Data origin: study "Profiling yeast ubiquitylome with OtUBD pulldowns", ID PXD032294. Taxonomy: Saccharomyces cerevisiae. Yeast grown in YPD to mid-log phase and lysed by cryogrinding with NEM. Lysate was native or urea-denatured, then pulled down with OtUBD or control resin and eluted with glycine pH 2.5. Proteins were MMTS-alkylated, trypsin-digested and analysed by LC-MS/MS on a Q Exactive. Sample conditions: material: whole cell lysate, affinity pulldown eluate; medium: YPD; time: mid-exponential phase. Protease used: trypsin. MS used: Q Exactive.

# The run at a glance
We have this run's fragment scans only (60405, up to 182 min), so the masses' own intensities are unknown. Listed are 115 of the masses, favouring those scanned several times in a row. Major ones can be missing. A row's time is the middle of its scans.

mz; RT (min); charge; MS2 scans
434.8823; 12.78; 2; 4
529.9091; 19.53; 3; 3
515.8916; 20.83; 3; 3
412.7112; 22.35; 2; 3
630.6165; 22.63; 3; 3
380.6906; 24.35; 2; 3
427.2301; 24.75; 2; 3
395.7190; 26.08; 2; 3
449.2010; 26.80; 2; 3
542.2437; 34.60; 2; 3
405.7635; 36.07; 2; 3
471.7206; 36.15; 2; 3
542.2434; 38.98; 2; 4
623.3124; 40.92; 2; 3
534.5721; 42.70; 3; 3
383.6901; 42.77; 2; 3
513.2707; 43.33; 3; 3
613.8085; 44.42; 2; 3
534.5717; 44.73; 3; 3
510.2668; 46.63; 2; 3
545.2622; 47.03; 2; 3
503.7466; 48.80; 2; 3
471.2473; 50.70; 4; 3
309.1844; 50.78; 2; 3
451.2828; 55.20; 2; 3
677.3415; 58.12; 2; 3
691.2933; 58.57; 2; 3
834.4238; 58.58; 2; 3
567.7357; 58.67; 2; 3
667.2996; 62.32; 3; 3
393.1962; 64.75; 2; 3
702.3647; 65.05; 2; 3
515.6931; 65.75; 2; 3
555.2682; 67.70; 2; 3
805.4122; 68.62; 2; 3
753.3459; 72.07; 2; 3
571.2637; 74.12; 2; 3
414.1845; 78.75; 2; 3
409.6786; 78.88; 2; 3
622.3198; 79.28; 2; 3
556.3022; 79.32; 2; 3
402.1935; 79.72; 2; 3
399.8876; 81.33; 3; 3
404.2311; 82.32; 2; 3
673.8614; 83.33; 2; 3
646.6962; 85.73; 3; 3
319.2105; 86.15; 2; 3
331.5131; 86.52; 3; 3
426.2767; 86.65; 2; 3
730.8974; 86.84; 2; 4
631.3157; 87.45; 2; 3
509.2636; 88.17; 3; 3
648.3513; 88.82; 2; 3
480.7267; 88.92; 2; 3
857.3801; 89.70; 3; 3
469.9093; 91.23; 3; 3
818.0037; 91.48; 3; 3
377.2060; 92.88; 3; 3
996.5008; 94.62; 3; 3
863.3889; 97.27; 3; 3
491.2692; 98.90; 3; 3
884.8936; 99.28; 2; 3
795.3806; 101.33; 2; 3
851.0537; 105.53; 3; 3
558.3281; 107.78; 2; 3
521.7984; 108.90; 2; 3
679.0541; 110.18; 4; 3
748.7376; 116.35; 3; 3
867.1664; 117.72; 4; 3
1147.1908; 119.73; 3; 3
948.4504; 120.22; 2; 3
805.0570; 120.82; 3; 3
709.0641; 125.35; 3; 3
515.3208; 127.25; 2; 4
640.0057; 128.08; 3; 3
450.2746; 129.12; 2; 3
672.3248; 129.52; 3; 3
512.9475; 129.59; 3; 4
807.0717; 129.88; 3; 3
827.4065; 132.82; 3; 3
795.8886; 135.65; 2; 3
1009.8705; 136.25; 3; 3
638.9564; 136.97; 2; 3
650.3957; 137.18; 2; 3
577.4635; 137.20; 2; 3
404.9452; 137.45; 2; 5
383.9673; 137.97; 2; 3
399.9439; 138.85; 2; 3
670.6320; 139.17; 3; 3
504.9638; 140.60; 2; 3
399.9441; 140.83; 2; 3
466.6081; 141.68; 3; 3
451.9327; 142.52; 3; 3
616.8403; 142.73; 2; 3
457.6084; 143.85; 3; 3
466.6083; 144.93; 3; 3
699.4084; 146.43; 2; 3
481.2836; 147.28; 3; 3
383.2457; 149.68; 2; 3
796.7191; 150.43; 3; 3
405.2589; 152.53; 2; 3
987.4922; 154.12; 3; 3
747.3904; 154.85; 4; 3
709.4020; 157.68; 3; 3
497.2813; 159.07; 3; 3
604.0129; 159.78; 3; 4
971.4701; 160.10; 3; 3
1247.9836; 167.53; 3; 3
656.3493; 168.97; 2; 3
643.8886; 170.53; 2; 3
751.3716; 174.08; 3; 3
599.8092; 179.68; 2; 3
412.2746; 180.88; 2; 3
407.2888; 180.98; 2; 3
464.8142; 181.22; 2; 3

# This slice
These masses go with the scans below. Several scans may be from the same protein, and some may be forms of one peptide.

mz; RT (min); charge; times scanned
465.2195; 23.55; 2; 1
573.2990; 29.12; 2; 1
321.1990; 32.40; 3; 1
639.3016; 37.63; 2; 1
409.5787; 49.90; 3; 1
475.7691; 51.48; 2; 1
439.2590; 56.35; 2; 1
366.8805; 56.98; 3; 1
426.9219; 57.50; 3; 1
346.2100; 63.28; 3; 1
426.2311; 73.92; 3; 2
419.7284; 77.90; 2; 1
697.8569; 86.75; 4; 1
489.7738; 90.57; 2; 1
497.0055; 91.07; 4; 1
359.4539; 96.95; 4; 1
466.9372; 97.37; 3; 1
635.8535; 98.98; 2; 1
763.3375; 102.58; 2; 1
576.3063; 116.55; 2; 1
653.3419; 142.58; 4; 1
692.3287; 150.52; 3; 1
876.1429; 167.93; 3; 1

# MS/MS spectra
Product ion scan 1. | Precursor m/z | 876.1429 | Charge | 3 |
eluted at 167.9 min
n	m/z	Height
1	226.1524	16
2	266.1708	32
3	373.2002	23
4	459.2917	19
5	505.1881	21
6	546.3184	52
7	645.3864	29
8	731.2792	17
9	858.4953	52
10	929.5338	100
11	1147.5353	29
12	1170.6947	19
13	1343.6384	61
Candidates:
#1 IGVFPEPEYDPVIQIANVVSIAGAK 90%
Annotated peaks:
459.2917 → y5
505.1881 → internal-PEYD
546.3184 → y6
645.3864 → y7
731.2792 → internal-PEPEYD
858.4953 → y9
929.5338 → y10
1343.6384 → b12

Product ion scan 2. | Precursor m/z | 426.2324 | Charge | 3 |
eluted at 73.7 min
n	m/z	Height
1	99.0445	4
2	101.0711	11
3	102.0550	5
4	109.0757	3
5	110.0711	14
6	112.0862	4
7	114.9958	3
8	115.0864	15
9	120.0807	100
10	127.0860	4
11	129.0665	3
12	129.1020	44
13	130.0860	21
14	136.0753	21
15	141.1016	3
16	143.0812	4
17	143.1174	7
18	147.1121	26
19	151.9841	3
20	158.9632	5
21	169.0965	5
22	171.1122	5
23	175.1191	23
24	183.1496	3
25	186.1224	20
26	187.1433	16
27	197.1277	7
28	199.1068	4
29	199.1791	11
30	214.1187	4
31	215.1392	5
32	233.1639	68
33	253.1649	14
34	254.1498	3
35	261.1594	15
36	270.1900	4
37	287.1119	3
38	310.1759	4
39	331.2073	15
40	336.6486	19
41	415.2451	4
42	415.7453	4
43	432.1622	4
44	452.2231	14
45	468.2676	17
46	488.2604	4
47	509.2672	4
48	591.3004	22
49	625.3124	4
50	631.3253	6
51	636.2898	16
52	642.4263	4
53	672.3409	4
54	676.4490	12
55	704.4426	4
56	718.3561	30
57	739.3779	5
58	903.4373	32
Candidates:
#1 IFIGQSYHGVR 99%
Annotated peaks:
101.0711 → imm Q
110.0711 → imm H
112.0862 → imm R-NH3
120.0807 → imm F
136.0753 → imm Y
143.1174 → internal-IG-CO
171.1122 → internal-IG
175.1191 → y1
233.1639 → a2
261.1594 → b2
331.2073 → y3
452.2231 → y8²⁺
468.2676 → y4
631.3253 → y5
718.3561 → y6
903.4373 → y8

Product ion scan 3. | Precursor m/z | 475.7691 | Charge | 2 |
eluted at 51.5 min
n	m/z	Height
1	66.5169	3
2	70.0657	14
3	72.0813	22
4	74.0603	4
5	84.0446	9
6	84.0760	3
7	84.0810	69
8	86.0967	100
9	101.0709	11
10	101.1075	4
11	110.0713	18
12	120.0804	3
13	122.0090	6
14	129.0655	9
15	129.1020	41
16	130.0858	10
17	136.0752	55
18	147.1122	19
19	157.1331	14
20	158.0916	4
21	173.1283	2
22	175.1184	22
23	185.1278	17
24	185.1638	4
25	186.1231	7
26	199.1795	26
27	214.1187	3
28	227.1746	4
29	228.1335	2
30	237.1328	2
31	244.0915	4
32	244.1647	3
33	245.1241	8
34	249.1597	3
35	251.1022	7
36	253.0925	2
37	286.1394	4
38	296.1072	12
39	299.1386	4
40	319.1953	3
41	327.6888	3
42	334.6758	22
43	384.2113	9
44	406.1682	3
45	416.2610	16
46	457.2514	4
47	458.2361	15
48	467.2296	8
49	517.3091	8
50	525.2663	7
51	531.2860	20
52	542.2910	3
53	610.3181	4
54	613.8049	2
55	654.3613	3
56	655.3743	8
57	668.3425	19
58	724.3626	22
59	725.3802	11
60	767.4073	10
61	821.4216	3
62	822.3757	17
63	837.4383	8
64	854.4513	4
Candidates:
#1 ILNYQATK 98%
Annotated peaks:
74.0603 → imm T
84.0446 → imm Q-NH3
84.0810 → imm K-NH3
86.0967 → imm L/I
101.0709 → imm Q
101.1075 → imm K
129.1020 → y1-H2O
130.0858 → y1-NH3
136.0752 → imm Y
147.1122 → y1
199.1795 → a2
227.1746 → b2
319.1953 → y3
406.1682 → internal-NYQ
610.3181 → y5
724.3626 → y6
837.4383 → y7

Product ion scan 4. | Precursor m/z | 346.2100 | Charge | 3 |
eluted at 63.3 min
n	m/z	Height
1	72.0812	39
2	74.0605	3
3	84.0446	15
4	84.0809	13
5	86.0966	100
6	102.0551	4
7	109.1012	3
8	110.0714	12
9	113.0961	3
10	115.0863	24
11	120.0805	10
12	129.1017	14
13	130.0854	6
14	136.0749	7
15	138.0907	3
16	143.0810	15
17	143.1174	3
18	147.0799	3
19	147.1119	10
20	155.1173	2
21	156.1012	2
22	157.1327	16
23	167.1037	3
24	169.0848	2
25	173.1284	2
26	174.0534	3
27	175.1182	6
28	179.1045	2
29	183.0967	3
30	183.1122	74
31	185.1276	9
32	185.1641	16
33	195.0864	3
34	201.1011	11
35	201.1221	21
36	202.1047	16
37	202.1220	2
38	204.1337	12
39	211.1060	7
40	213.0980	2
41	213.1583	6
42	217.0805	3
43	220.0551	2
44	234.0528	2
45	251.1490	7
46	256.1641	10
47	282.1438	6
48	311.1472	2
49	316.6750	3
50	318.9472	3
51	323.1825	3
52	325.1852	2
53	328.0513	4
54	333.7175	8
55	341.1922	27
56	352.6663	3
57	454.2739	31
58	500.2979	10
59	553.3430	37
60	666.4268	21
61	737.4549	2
Candidates:
#1 EVAALVIHGK 99%
Annotated peaks:
72.0812 → imm V
74.0605 → y1²⁺
84.0446 → imm E-H2O
84.0809 → imm K-NH3
86.0966 → imm L/I
102.0551 → a1
110.0714 → imm H
115.0863 → internal-AA-CO
129.1017 → y1-H2O
130.0854 → y1-NH3
143.0810 → internal-AA
147.1119 → y1
157.1327 → internal-AL-CO
185.1276 → internal-AL
185.1641 → internal-LV-CO
195.0864 → internal-HG
201.1221 → a2
204.1337 → y2
211.1060 → b2-H2O
213.1583 → internal-LV
251.1490 → internal-IH
256.1641 → internal-AAL
282.1438 → b3-H2O
323.1825 → y3-H2O
333.7175 → y6²⁺
341.1922 → y3
454.2739 → y4
553.3430 → y5
666.4268 → y6

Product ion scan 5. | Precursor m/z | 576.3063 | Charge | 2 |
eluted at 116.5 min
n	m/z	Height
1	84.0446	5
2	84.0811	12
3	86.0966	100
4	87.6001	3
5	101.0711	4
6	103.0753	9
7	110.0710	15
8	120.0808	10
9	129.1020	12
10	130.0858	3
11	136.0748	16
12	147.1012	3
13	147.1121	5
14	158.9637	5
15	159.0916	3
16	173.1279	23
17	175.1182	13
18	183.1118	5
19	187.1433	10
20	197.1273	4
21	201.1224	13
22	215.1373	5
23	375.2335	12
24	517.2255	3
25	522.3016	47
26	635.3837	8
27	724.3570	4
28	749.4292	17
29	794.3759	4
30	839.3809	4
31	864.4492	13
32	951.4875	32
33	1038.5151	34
Candidates:
#1 LSSDNIFSLR 99%
Annotated peaks:
86.0966 → imm L/I
120.0808 → imm F
173.1279 → a2
175.1182 → y1
183.1118 → b2-H2O
201.1224 → b2
375.2335 → y3
517.2255 → b5
522.3016 → y4
635.3837 → y5
749.4292 → y6
864.4492 → y7
951.4875 → y8
1038.5151 → y9

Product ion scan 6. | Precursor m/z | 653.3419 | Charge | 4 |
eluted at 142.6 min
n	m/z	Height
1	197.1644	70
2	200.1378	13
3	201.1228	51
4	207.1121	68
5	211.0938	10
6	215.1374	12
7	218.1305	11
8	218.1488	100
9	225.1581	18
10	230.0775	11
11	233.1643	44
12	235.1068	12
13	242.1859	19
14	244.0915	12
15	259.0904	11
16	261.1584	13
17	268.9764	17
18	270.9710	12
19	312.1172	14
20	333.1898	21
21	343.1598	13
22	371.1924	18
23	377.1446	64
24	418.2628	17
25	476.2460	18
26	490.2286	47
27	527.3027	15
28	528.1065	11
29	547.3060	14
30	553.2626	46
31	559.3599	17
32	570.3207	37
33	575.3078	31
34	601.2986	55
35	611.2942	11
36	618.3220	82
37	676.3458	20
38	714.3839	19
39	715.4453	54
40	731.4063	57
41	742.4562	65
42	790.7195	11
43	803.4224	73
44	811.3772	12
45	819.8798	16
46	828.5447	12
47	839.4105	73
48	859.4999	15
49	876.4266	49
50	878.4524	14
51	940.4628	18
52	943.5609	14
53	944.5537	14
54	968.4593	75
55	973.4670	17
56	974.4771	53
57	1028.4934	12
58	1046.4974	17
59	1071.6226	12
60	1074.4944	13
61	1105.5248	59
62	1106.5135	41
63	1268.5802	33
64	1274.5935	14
Candidates:
#1 KIFNDLKIEQLYHEYEESIAK 99%
Annotated peaks:
200.1378 → y2-H2O
201.1228 → y2-NH3
218.1488 → y2
225.1581 → b2-NH3
230.0775 → internal-ND
233.1643 → internal-IF-CO
242.1859 → b2
259.0904 → internal-EE
261.1584 → internal-IF
343.1598 → internal-NDL
371.1924 → internal-IEQ
377.1446 → internal-FND
418.2628 → y4
490.2286 → internal-IFND
547.3060 → y5
553.2626 → y9²⁺
601.2986 → b5-NH3
618.3220 → b5
676.3458 → y6
714.3839 → b6-NH3
731.4063 → b6
811.3772 → y13-NH3²⁺
819.8798 → y13²⁺
839.4105 → y7
859.4999 → b7
876.4266 → y14²⁺
940.4628 → y15²⁺
968.4593 → y8
1105.5248 → y9
1268.5802 → y10

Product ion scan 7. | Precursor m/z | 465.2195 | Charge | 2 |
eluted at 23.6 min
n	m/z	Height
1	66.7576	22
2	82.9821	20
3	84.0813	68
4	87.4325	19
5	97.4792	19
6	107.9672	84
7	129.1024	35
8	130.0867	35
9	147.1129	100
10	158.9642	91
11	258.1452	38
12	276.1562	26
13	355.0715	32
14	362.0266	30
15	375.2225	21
Candidates:
#1 [Gln->pyro-Glu]-QSNNQVEK 90%
Annotated peaks:
84.0813 → imm K-NH3
129.1024 → y1-H2O
130.0867 → y1-NH3
147.1129 → y1
258.1452 → y2-H2O
276.1562 → y2
375.2225 → y3

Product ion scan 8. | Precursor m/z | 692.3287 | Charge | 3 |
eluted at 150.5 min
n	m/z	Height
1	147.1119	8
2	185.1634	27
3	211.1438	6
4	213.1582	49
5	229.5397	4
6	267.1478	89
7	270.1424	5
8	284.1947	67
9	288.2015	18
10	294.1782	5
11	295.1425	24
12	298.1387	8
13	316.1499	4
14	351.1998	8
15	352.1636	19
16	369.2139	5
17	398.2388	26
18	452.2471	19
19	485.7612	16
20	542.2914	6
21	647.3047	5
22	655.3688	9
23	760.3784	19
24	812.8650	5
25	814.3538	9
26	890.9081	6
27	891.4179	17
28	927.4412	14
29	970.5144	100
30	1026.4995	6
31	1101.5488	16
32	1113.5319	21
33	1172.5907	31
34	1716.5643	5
Candidates:
#1 FFGVTSEGHSVLC[Methylthio]NVTGFK 99%
Annotated peaks:
147.1119 → y1
267.1478 → a2
294.1782 → y2
295.1425 → b2
351.1998 → y3
352.1636 → b3
452.2471 → y4
812.8650 → y15²⁺
814.3538 → y7
890.9081 → y17²⁺
927.4412 → y8
1026.4995 → y9
1113.5319 → y10
Another precursor seems to contribute: VLAMPLLEDDLR/2 at m/z 692.88, with b2 213.1582, b3 284.1947, y2 288.2015, y6 760.3784, y8 970.5144, y9 1101.5488, y10 1172.5907

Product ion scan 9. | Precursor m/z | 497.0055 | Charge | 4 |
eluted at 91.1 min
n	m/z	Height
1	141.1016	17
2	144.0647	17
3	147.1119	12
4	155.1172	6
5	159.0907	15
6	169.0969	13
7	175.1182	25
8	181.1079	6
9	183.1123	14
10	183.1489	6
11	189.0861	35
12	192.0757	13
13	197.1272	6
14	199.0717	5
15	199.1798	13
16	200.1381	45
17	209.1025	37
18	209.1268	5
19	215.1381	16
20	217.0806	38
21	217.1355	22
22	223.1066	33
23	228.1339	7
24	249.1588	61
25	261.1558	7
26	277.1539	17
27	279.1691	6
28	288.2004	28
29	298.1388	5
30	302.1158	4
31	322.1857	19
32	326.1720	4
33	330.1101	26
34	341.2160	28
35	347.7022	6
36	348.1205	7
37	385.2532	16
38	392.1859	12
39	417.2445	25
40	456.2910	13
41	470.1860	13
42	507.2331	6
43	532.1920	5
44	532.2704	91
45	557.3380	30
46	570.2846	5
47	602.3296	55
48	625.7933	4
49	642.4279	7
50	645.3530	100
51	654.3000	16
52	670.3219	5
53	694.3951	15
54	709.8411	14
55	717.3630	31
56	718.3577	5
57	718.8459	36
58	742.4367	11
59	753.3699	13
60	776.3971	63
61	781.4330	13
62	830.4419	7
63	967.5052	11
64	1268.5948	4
Candidates:
#1 NLIAHPAEGDWSHTAPLR 99%
Annotated peaks:
159.0907 → imm W
175.1182 → y1
200.1381 → a2
228.1339 → b2
279.1691 → y5²⁺
288.2004 → y2
298.1388 → internal-PAE
322.1857 → internal-IAH
341.2160 → b3
347.7022 → y6²⁺
385.2532 → y3
456.2910 → y4
470.1860 → internal-PAEGD
557.3380 → y5
570.2846 → y10²⁺
625.7933 → y11-H2O²⁺
670.3219 → y12²⁺
694.3951 → y6
709.8411 → y13-H2O²⁺
718.8459 → y13²⁺
781.4330 → y7
967.5052 → y8
1268.5948 → y11

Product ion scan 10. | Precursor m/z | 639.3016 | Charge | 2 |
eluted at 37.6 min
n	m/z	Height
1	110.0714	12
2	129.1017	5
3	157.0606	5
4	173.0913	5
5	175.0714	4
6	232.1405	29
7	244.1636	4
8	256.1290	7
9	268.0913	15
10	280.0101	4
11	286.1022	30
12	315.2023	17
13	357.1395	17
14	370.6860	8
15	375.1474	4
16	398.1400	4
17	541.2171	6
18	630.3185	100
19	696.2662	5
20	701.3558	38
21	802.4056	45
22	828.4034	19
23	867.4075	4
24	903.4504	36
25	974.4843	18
Candidates:
#1 DSTATTAPVSDGR 99%
Annotated peaks:
173.0913 → internal-TA
175.0714 → a2
232.1405 → y2
286.1022 → b3-H2O
357.1395 → b4-H2O
375.1474 → b4
630.3185 → y6
701.3558 → y7
802.4056 → y8
903.4504 → y9
974.4843 → y10

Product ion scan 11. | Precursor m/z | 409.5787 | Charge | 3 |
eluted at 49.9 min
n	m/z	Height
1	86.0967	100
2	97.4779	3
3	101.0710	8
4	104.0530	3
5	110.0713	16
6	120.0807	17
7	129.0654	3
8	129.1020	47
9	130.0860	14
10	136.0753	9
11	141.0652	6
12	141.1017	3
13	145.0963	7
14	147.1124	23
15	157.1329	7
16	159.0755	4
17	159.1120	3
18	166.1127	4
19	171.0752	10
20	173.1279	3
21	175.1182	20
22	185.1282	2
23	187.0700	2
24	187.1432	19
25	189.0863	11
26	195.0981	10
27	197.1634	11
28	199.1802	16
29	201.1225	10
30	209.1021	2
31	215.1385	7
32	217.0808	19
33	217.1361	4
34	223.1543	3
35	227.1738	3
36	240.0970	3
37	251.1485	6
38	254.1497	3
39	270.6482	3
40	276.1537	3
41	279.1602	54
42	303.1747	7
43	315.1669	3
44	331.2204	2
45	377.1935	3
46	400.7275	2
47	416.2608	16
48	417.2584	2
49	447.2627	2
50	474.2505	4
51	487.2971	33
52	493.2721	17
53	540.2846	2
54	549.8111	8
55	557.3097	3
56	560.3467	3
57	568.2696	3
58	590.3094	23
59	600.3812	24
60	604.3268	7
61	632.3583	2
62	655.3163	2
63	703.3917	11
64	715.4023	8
Candidates:
#1 KILTVDPERR 99%
Annotated peaks:
86.0967 → imm L/I
166.1127 → y2²⁺
175.1182 → y1
270.6482 → y4-NH3²⁺
279.1602 → y4²⁺
331.2204 → y2
493.2721 → y8²⁺
540.2846 → y4-NH3
549.8111 → y9²⁺
557.3097 → y4
655.3163 → y5-NH3

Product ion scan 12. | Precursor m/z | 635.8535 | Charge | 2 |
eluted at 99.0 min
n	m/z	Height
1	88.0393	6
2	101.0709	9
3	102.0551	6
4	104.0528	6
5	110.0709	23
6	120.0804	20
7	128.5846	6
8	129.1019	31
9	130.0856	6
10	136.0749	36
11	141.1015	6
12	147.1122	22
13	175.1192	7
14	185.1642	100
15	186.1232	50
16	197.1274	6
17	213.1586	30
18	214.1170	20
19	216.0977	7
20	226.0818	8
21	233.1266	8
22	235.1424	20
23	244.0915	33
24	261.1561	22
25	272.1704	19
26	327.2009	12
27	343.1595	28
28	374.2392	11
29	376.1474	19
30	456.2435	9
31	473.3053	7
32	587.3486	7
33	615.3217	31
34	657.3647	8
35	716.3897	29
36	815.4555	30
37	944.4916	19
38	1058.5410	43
Candidates:
#1 LVNEVENVLNK 99%
Annotated peaks:
102.0551 → imm E
129.1019 → y1-H2O
130.0856 → y1-NH3
147.1122 → y1
185.1642 → a2
186.1232 → internal-VN-CO
213.1586 → b2
214.1170 → internal-VN
216.0977 → internal-NE-CO
226.0818 → internal-NE-H2O
244.0915 → internal-NE
261.1561 → y2
327.2009 → b3
343.1595 → internal-VNE
374.2392 → y3
456.2435 → b4
473.3053 → y4
587.3486 → y5
716.3897 → y6
815.4555 → y7
944.4916 → y8
1058.5410 → y9

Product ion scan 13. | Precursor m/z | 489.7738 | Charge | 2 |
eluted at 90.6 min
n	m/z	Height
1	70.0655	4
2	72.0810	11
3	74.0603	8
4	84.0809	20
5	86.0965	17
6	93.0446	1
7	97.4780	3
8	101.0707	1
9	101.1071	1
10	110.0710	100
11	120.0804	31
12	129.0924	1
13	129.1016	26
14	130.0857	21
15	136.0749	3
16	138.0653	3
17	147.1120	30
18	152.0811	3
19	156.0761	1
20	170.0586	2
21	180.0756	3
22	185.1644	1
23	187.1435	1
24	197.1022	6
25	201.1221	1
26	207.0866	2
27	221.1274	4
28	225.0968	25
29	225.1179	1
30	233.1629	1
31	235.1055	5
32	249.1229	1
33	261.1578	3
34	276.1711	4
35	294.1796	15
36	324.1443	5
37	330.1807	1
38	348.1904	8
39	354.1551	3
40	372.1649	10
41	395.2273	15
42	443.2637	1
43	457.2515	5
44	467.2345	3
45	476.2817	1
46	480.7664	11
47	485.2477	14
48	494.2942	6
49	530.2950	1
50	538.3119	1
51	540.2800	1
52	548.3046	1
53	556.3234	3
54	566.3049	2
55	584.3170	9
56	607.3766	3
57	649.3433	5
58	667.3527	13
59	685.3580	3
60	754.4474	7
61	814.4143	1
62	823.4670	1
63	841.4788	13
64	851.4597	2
Candidates:
#1 HSFIVTFK 99%
Annotated peaks:
72.0810 → imm V
74.0603 → imm T
84.0809 → imm K-NH3
86.0965 → imm L/I
101.1071 → imm K
110.0710 → imm H
120.0804 → imm F
129.1016 → y1-H2O
130.0857 → y1-NH3
147.1120 → y1
197.1022 → a2
201.1221 → internal-VT
207.0866 → b2-H2O
221.1274 → internal-TF-CO
225.0968 → b2
233.1629 → internal-FI-CO
235.1055 → internal-SF
249.1229 → internal-TF
261.1578 → internal-FI
276.1711 → y2-H2O
294.1796 → y2
330.1807 → internal-SFI-H2O
348.1904 → internal-SFI
354.1551 → b3-H2O
372.1649 → b3
395.2273 → y3
457.2515 → a4
467.2345 → b4-H2O
476.2817 → y4-H2O
480.7664 → precursor-H2O²⁺
485.2477 → b4
494.2942 → y4
556.3234 → a5
566.3049 → b5-H2O
584.3170 → b5
607.3766 → y5
667.3527 → b6-H2O
685.3580 → b6
754.4474 → y6
814.4143 → b7-H2O
823.4670 → y7-H2O
841.4788 → y7

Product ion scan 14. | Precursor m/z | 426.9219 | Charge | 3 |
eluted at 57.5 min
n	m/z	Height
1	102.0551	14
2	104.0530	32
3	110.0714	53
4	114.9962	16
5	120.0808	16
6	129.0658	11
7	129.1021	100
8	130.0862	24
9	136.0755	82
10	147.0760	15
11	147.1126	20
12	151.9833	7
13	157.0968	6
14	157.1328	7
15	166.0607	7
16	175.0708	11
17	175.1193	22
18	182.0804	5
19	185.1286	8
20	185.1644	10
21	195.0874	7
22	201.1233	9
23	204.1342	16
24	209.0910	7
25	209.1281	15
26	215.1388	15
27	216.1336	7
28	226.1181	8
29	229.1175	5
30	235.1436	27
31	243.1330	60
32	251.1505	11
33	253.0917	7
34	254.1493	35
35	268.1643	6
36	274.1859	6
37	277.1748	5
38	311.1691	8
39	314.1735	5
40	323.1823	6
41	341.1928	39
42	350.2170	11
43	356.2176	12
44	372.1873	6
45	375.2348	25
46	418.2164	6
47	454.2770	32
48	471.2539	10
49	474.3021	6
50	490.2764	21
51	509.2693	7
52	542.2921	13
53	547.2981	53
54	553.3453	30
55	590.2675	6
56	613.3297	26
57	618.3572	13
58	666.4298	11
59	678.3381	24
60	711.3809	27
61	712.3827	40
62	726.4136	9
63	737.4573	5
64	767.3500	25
Relative to scan 4, this peptide measures about 242.14 Da heavier. Shared peaks include scan 4's y1, y2, y3, y4, y5 and y6.
Candidates:
#1 NKEVAALVIHGK 99%
Annotated peaks:
102.0551 → imm E
110.0714 → imm H
129.1021 → y1-H2O
130.0862 → y1-NH3
147.1126 → y1
204.1342 → y2
226.1181 → b2-NH3
277.1748 → y5²⁺
323.1823 → y3-H2O
341.1928 → y3
350.2170 → internal-VIH
372.1873 → b3
454.2770 → y4
471.2539 → b4
542.2921 → b5
553.3453 → y5
613.3297 → b6
666.4298 → y6
726.4136 → b7

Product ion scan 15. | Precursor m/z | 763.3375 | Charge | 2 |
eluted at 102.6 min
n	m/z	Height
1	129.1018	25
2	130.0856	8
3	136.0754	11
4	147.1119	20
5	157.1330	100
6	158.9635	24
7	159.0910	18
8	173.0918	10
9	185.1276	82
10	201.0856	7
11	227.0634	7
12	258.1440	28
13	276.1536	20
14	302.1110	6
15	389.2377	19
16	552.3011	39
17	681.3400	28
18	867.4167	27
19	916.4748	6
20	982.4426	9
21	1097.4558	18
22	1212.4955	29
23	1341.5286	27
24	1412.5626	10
Candidates:
#1 LAEDDDWEYIEK 99%
Annotated peaks:
129.1018 → y1-H2O
130.0856 → y1-NH3
136.0754 → imm Y
147.1119 → y1
157.1330 → a2
159.0910 → imm W
173.0918 → internal-AE-CO
185.1276 → b2
201.0856 → internal-AE
258.1440 → y2-H2O
276.1536 → y2
302.1110 → internal-DW
389.2377 → y3
552.3011 → y4
681.3400 → y5
867.4167 → y6
982.4426 → y7
1097.4558 → y8
1212.4955 → y9
1341.5286 → y10
1412.5626 → y11

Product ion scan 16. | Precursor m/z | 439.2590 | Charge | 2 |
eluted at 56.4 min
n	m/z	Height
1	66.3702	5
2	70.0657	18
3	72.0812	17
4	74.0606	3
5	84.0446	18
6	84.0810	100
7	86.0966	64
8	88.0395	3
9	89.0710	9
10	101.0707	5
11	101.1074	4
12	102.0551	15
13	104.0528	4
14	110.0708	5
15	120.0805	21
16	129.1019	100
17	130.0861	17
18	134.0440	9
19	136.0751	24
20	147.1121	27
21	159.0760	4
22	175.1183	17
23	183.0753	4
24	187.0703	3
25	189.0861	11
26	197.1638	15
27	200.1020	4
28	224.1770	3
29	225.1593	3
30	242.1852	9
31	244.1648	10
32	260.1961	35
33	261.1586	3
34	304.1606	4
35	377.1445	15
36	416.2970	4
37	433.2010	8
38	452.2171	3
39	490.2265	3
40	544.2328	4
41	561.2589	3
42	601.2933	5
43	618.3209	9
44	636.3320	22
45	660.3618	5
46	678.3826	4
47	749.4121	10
Candidates:
#1 KIFNDLK 95%
Annotated peaks:
84.0810 → imm K-NH3
86.0966 → imm L/I
88.0395 → imm D
101.1074 → a1
120.0805 → imm F
129.1019 → y1-H2O
130.0861 → y1-NH3
147.1121 → y1
224.1770 → b2-H2O
225.1593 → b2-NH3
242.1852 → b2
260.1961 → y2
377.1445 → internal-FND
490.2265 → internal-IFND
601.2933 → b5-NH3
618.3209 → b5
636.3320 → y5
749.4121 → y6

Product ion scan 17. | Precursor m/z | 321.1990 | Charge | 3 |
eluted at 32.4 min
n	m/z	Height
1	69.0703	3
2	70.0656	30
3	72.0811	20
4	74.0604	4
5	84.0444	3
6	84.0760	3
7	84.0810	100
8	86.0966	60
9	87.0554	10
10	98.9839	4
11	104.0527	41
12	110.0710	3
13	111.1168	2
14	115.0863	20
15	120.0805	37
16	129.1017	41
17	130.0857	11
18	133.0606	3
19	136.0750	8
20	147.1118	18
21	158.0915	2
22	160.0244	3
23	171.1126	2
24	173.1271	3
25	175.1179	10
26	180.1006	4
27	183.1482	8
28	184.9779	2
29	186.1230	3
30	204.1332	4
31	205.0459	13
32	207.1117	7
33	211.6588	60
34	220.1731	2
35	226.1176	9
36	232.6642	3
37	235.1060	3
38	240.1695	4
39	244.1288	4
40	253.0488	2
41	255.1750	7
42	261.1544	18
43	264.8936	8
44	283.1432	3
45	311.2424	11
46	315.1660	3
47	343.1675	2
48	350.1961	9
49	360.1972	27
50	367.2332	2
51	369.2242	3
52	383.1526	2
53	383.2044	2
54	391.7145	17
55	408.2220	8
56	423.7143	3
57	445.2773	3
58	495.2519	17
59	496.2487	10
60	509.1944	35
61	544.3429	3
Candidates:
#1 KKPISFNK 98%
Annotated peaks:
70.0656 → imm P
74.0604 → y1²⁺
84.0810 → imm K-NH3
86.0966 → imm L/I
87.0554 → imm N
120.0805 → imm F
129.1017 → b2²⁺
130.0857 → y1-NH3
147.1118 → y1
240.1695 → b2-NH3
244.1288 → y2-NH3
261.1544 → y2
408.2220 → y3
495.2519 → y4

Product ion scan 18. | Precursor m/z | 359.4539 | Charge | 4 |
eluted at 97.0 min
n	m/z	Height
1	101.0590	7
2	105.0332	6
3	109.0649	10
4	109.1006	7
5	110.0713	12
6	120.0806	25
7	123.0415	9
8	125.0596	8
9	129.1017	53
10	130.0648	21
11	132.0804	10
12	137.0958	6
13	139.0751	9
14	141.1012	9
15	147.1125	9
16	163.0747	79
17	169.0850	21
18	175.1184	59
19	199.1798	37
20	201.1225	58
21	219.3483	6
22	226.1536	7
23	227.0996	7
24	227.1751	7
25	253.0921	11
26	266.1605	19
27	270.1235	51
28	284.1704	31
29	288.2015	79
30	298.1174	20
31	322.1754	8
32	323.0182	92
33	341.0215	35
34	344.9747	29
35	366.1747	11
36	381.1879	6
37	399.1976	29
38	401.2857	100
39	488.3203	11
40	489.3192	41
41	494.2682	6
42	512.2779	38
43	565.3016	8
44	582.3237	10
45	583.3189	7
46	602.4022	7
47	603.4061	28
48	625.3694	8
Candidates:
#1 DLKPENLLLDHK 99%
Annotated peaks:
110.0713 → imm H
129.1017 → y1-H2O
147.1125 → y1
201.1225 → a2
266.1605 → y2-H2O
284.1704 → y2
381.1879 → y3-H2O
399.1976 → y3
494.2682 → y4-H2O
512.2779 → y4
565.3016 → b5-H2O
583.3189 → b5
625.3694 → y5

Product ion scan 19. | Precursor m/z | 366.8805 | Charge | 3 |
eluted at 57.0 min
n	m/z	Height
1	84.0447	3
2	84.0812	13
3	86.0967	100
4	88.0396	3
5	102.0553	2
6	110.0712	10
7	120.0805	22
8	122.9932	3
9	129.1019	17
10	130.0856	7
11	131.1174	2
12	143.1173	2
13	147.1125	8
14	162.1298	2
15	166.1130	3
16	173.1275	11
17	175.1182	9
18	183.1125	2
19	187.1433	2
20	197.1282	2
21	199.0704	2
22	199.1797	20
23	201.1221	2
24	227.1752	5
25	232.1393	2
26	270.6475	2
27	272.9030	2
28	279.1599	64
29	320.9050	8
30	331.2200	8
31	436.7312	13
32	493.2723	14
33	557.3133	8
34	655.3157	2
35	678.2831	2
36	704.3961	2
Relative to scan 11, this peptide measures about 128.09 Da lighter. Shared peaks include scan 11's y1, y2, y2²⁺, y4, y4²⁺ and y8²⁺.
Candidates:
#1 ILTVDPERR 99%
Annotated peaks:
84.0447 → imm E-H2O
86.0967 → imm L/I
88.0396 → imm D
102.0553 → imm E
166.1130 → y2²⁺
173.1275 → internal-TV-CO
175.1182 → y1
183.1125 → internal-TV-H2O
199.1797 → a2
201.1221 → internal-TV
227.1752 → b2
270.6475 → y4-NH3²⁺
279.1599 → y4²⁺
331.2200 → y2
436.7312 → y7²⁺
493.2723 → y8²⁺
557.3133 → y4
655.3157 → y5-NH3

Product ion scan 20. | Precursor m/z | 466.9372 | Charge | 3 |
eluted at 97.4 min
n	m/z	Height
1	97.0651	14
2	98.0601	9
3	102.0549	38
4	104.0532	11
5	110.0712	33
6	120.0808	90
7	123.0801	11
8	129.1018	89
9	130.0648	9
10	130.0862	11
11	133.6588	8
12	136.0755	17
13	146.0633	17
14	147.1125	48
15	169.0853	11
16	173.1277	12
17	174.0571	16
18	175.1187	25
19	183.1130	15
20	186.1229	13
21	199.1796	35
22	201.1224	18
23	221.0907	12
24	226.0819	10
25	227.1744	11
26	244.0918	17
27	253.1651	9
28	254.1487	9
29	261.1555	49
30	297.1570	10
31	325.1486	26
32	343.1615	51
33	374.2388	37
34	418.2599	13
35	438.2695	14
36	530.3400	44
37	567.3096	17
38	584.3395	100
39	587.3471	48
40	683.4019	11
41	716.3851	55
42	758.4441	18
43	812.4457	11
Compared with scan 12, the neutral mass is about 128.10 Da heavier. Recurring here: that scan's y1, y2, y3, y5 and y6. Shifted by that mass: scan 12's b4 to 584.3395 (b5 here).
Candidates:
#1 KLVNEVENVLNK 99%
Annotated peaks:
102.0549 → imm E
129.1018 → y1-H2O
130.0862 → y1-NH3
147.1125 → y1
261.1555 → y2
325.1486 → internal-VNE-H2O
343.1615 → internal-VNE
374.2388 → y3
438.2695 → b4-NH3
567.3096 → b5-NH3
584.3395 → b5
587.3471 → y5
683.4019 → b6
716.3851 → y6
812.4457 → b7

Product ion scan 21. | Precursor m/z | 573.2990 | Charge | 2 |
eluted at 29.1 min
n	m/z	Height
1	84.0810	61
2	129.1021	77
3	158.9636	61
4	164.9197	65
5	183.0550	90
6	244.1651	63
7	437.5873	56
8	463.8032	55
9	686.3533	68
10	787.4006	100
Candidates:
#1 ETKNVNIDGR 50%
Annotated peaks:
84.0810 → imm K-NH3
686.3533 → b6
787.4006 → y7

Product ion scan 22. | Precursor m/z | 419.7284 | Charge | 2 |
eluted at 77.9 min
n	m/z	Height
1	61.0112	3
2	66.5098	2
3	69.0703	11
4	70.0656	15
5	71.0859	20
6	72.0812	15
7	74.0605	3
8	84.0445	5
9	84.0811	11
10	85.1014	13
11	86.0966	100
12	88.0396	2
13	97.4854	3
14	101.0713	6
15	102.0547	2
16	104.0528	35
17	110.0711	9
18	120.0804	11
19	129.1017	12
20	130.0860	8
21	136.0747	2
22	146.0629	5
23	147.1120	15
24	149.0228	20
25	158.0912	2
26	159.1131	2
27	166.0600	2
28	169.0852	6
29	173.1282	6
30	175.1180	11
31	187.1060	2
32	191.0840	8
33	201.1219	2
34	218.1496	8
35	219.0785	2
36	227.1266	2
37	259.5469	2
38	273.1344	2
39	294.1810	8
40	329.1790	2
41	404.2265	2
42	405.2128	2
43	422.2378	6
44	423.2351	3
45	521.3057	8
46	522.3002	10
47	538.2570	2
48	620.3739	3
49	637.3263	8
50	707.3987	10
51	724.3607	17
Candidates:
#1 MSVVQFK 99%
Annotated peaks:
72.0812 → imm V
84.0445 → imm Q-NH3
84.0811 → imm K-NH3
101.0713 → imm Q
104.0528 → imm M
120.0804 → imm F
129.1017 → y1-H2O
130.0860 → y1-NH3
147.1120 → y1
191.0840 → a2
219.0785 → b2
294.1810 → y2
404.2265 → y3-H2O
405.2128 → y3-NH3
422.2378 → y3
521.3057 → y4
620.3739 → y5
707.3987 → y6

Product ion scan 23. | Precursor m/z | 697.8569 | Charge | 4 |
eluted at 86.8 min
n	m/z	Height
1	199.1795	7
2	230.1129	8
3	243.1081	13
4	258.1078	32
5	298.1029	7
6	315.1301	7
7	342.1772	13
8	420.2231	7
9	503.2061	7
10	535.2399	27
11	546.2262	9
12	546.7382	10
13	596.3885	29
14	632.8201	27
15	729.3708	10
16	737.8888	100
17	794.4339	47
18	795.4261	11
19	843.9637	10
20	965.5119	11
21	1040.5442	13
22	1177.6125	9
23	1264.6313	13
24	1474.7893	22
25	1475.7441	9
Candidates: no peptide assigned

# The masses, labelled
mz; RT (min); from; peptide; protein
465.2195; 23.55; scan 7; [Gln->pyro-Glu]-QSNNQVEK; SSS1
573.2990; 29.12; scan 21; ETKNVNIDGR (only a guess); POL3, if the peptide is right
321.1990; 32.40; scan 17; KKPISFNK; GIN4
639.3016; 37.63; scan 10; DSTATTAPVSDGR; GIN4
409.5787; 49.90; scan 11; KILTVDPERR; GIN4
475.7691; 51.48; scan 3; ILNYQATK; SEC5
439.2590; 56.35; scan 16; KIFNDLK; ERG20
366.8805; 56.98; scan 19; ILTVDPERR; GIN4
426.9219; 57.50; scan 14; NKEVAALVIHGK; HMG1
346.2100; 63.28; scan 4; EVAALVIHGK; HMG1
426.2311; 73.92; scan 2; IFIGQSYHGVR; YHR112C
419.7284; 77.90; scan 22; MSVVQFK; GIN4
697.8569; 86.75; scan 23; unassigned; -
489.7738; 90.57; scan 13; HSFIVTFK; ERG20
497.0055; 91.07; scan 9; NLIAHPAEGDWSHTAPLR; POL3
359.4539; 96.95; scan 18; DLKPENLLLDHK; GIN4
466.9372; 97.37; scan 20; KLVNEVENVLNK; GIN4
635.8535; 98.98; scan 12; LVNEVENVLNK; GIN4
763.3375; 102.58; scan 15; LAEDDDWEYIEK; GIN4
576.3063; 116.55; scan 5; LSSDNIFSLR; GIN4
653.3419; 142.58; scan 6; KIFNDLKIEQLYHEYEESIAK; ERG20
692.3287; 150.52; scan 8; FFGVTSEGHSVLC[Methylthio]NVTGFK; POL3
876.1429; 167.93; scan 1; IGVFPEPEYDPVIQIANVVSIAGAK; POL3

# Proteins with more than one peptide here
- Scans 1, 8 and 9: 3 peptides of DNA polymerase delta catalytic subunit (POL3, P15436). These scans cover residues 139-157, 299-316 and 328-352 of its 1097 residues. Scan 21 may belong here too.
- Scans 4 and 14: 2 peptides of 3-hydroxy-3-methylglutaryl-coenzyme A reductase 1 (HMG1, P12683). These scans cover residues 618-629 of its 1054 residues.
- Scans 5, 10, 11, 12, 15, 17, 18, 19, 20 and 22: 10 peptides of Serine/threonine-protein kinase GIN4 (GIN4, Q12263). These scans cover residues 156-167, 268-277, 415-422, 523-534, 773-785, 1085-1094, 1108-1114 and 1125-1136 of its 1142 residues.
- Scans 6, 13 and 16: 3 peptides of Farnesyl pyrophosphate synthase (ERG20, P08524). These scans cover residues 190-197 and 300-320 of its 352 residues.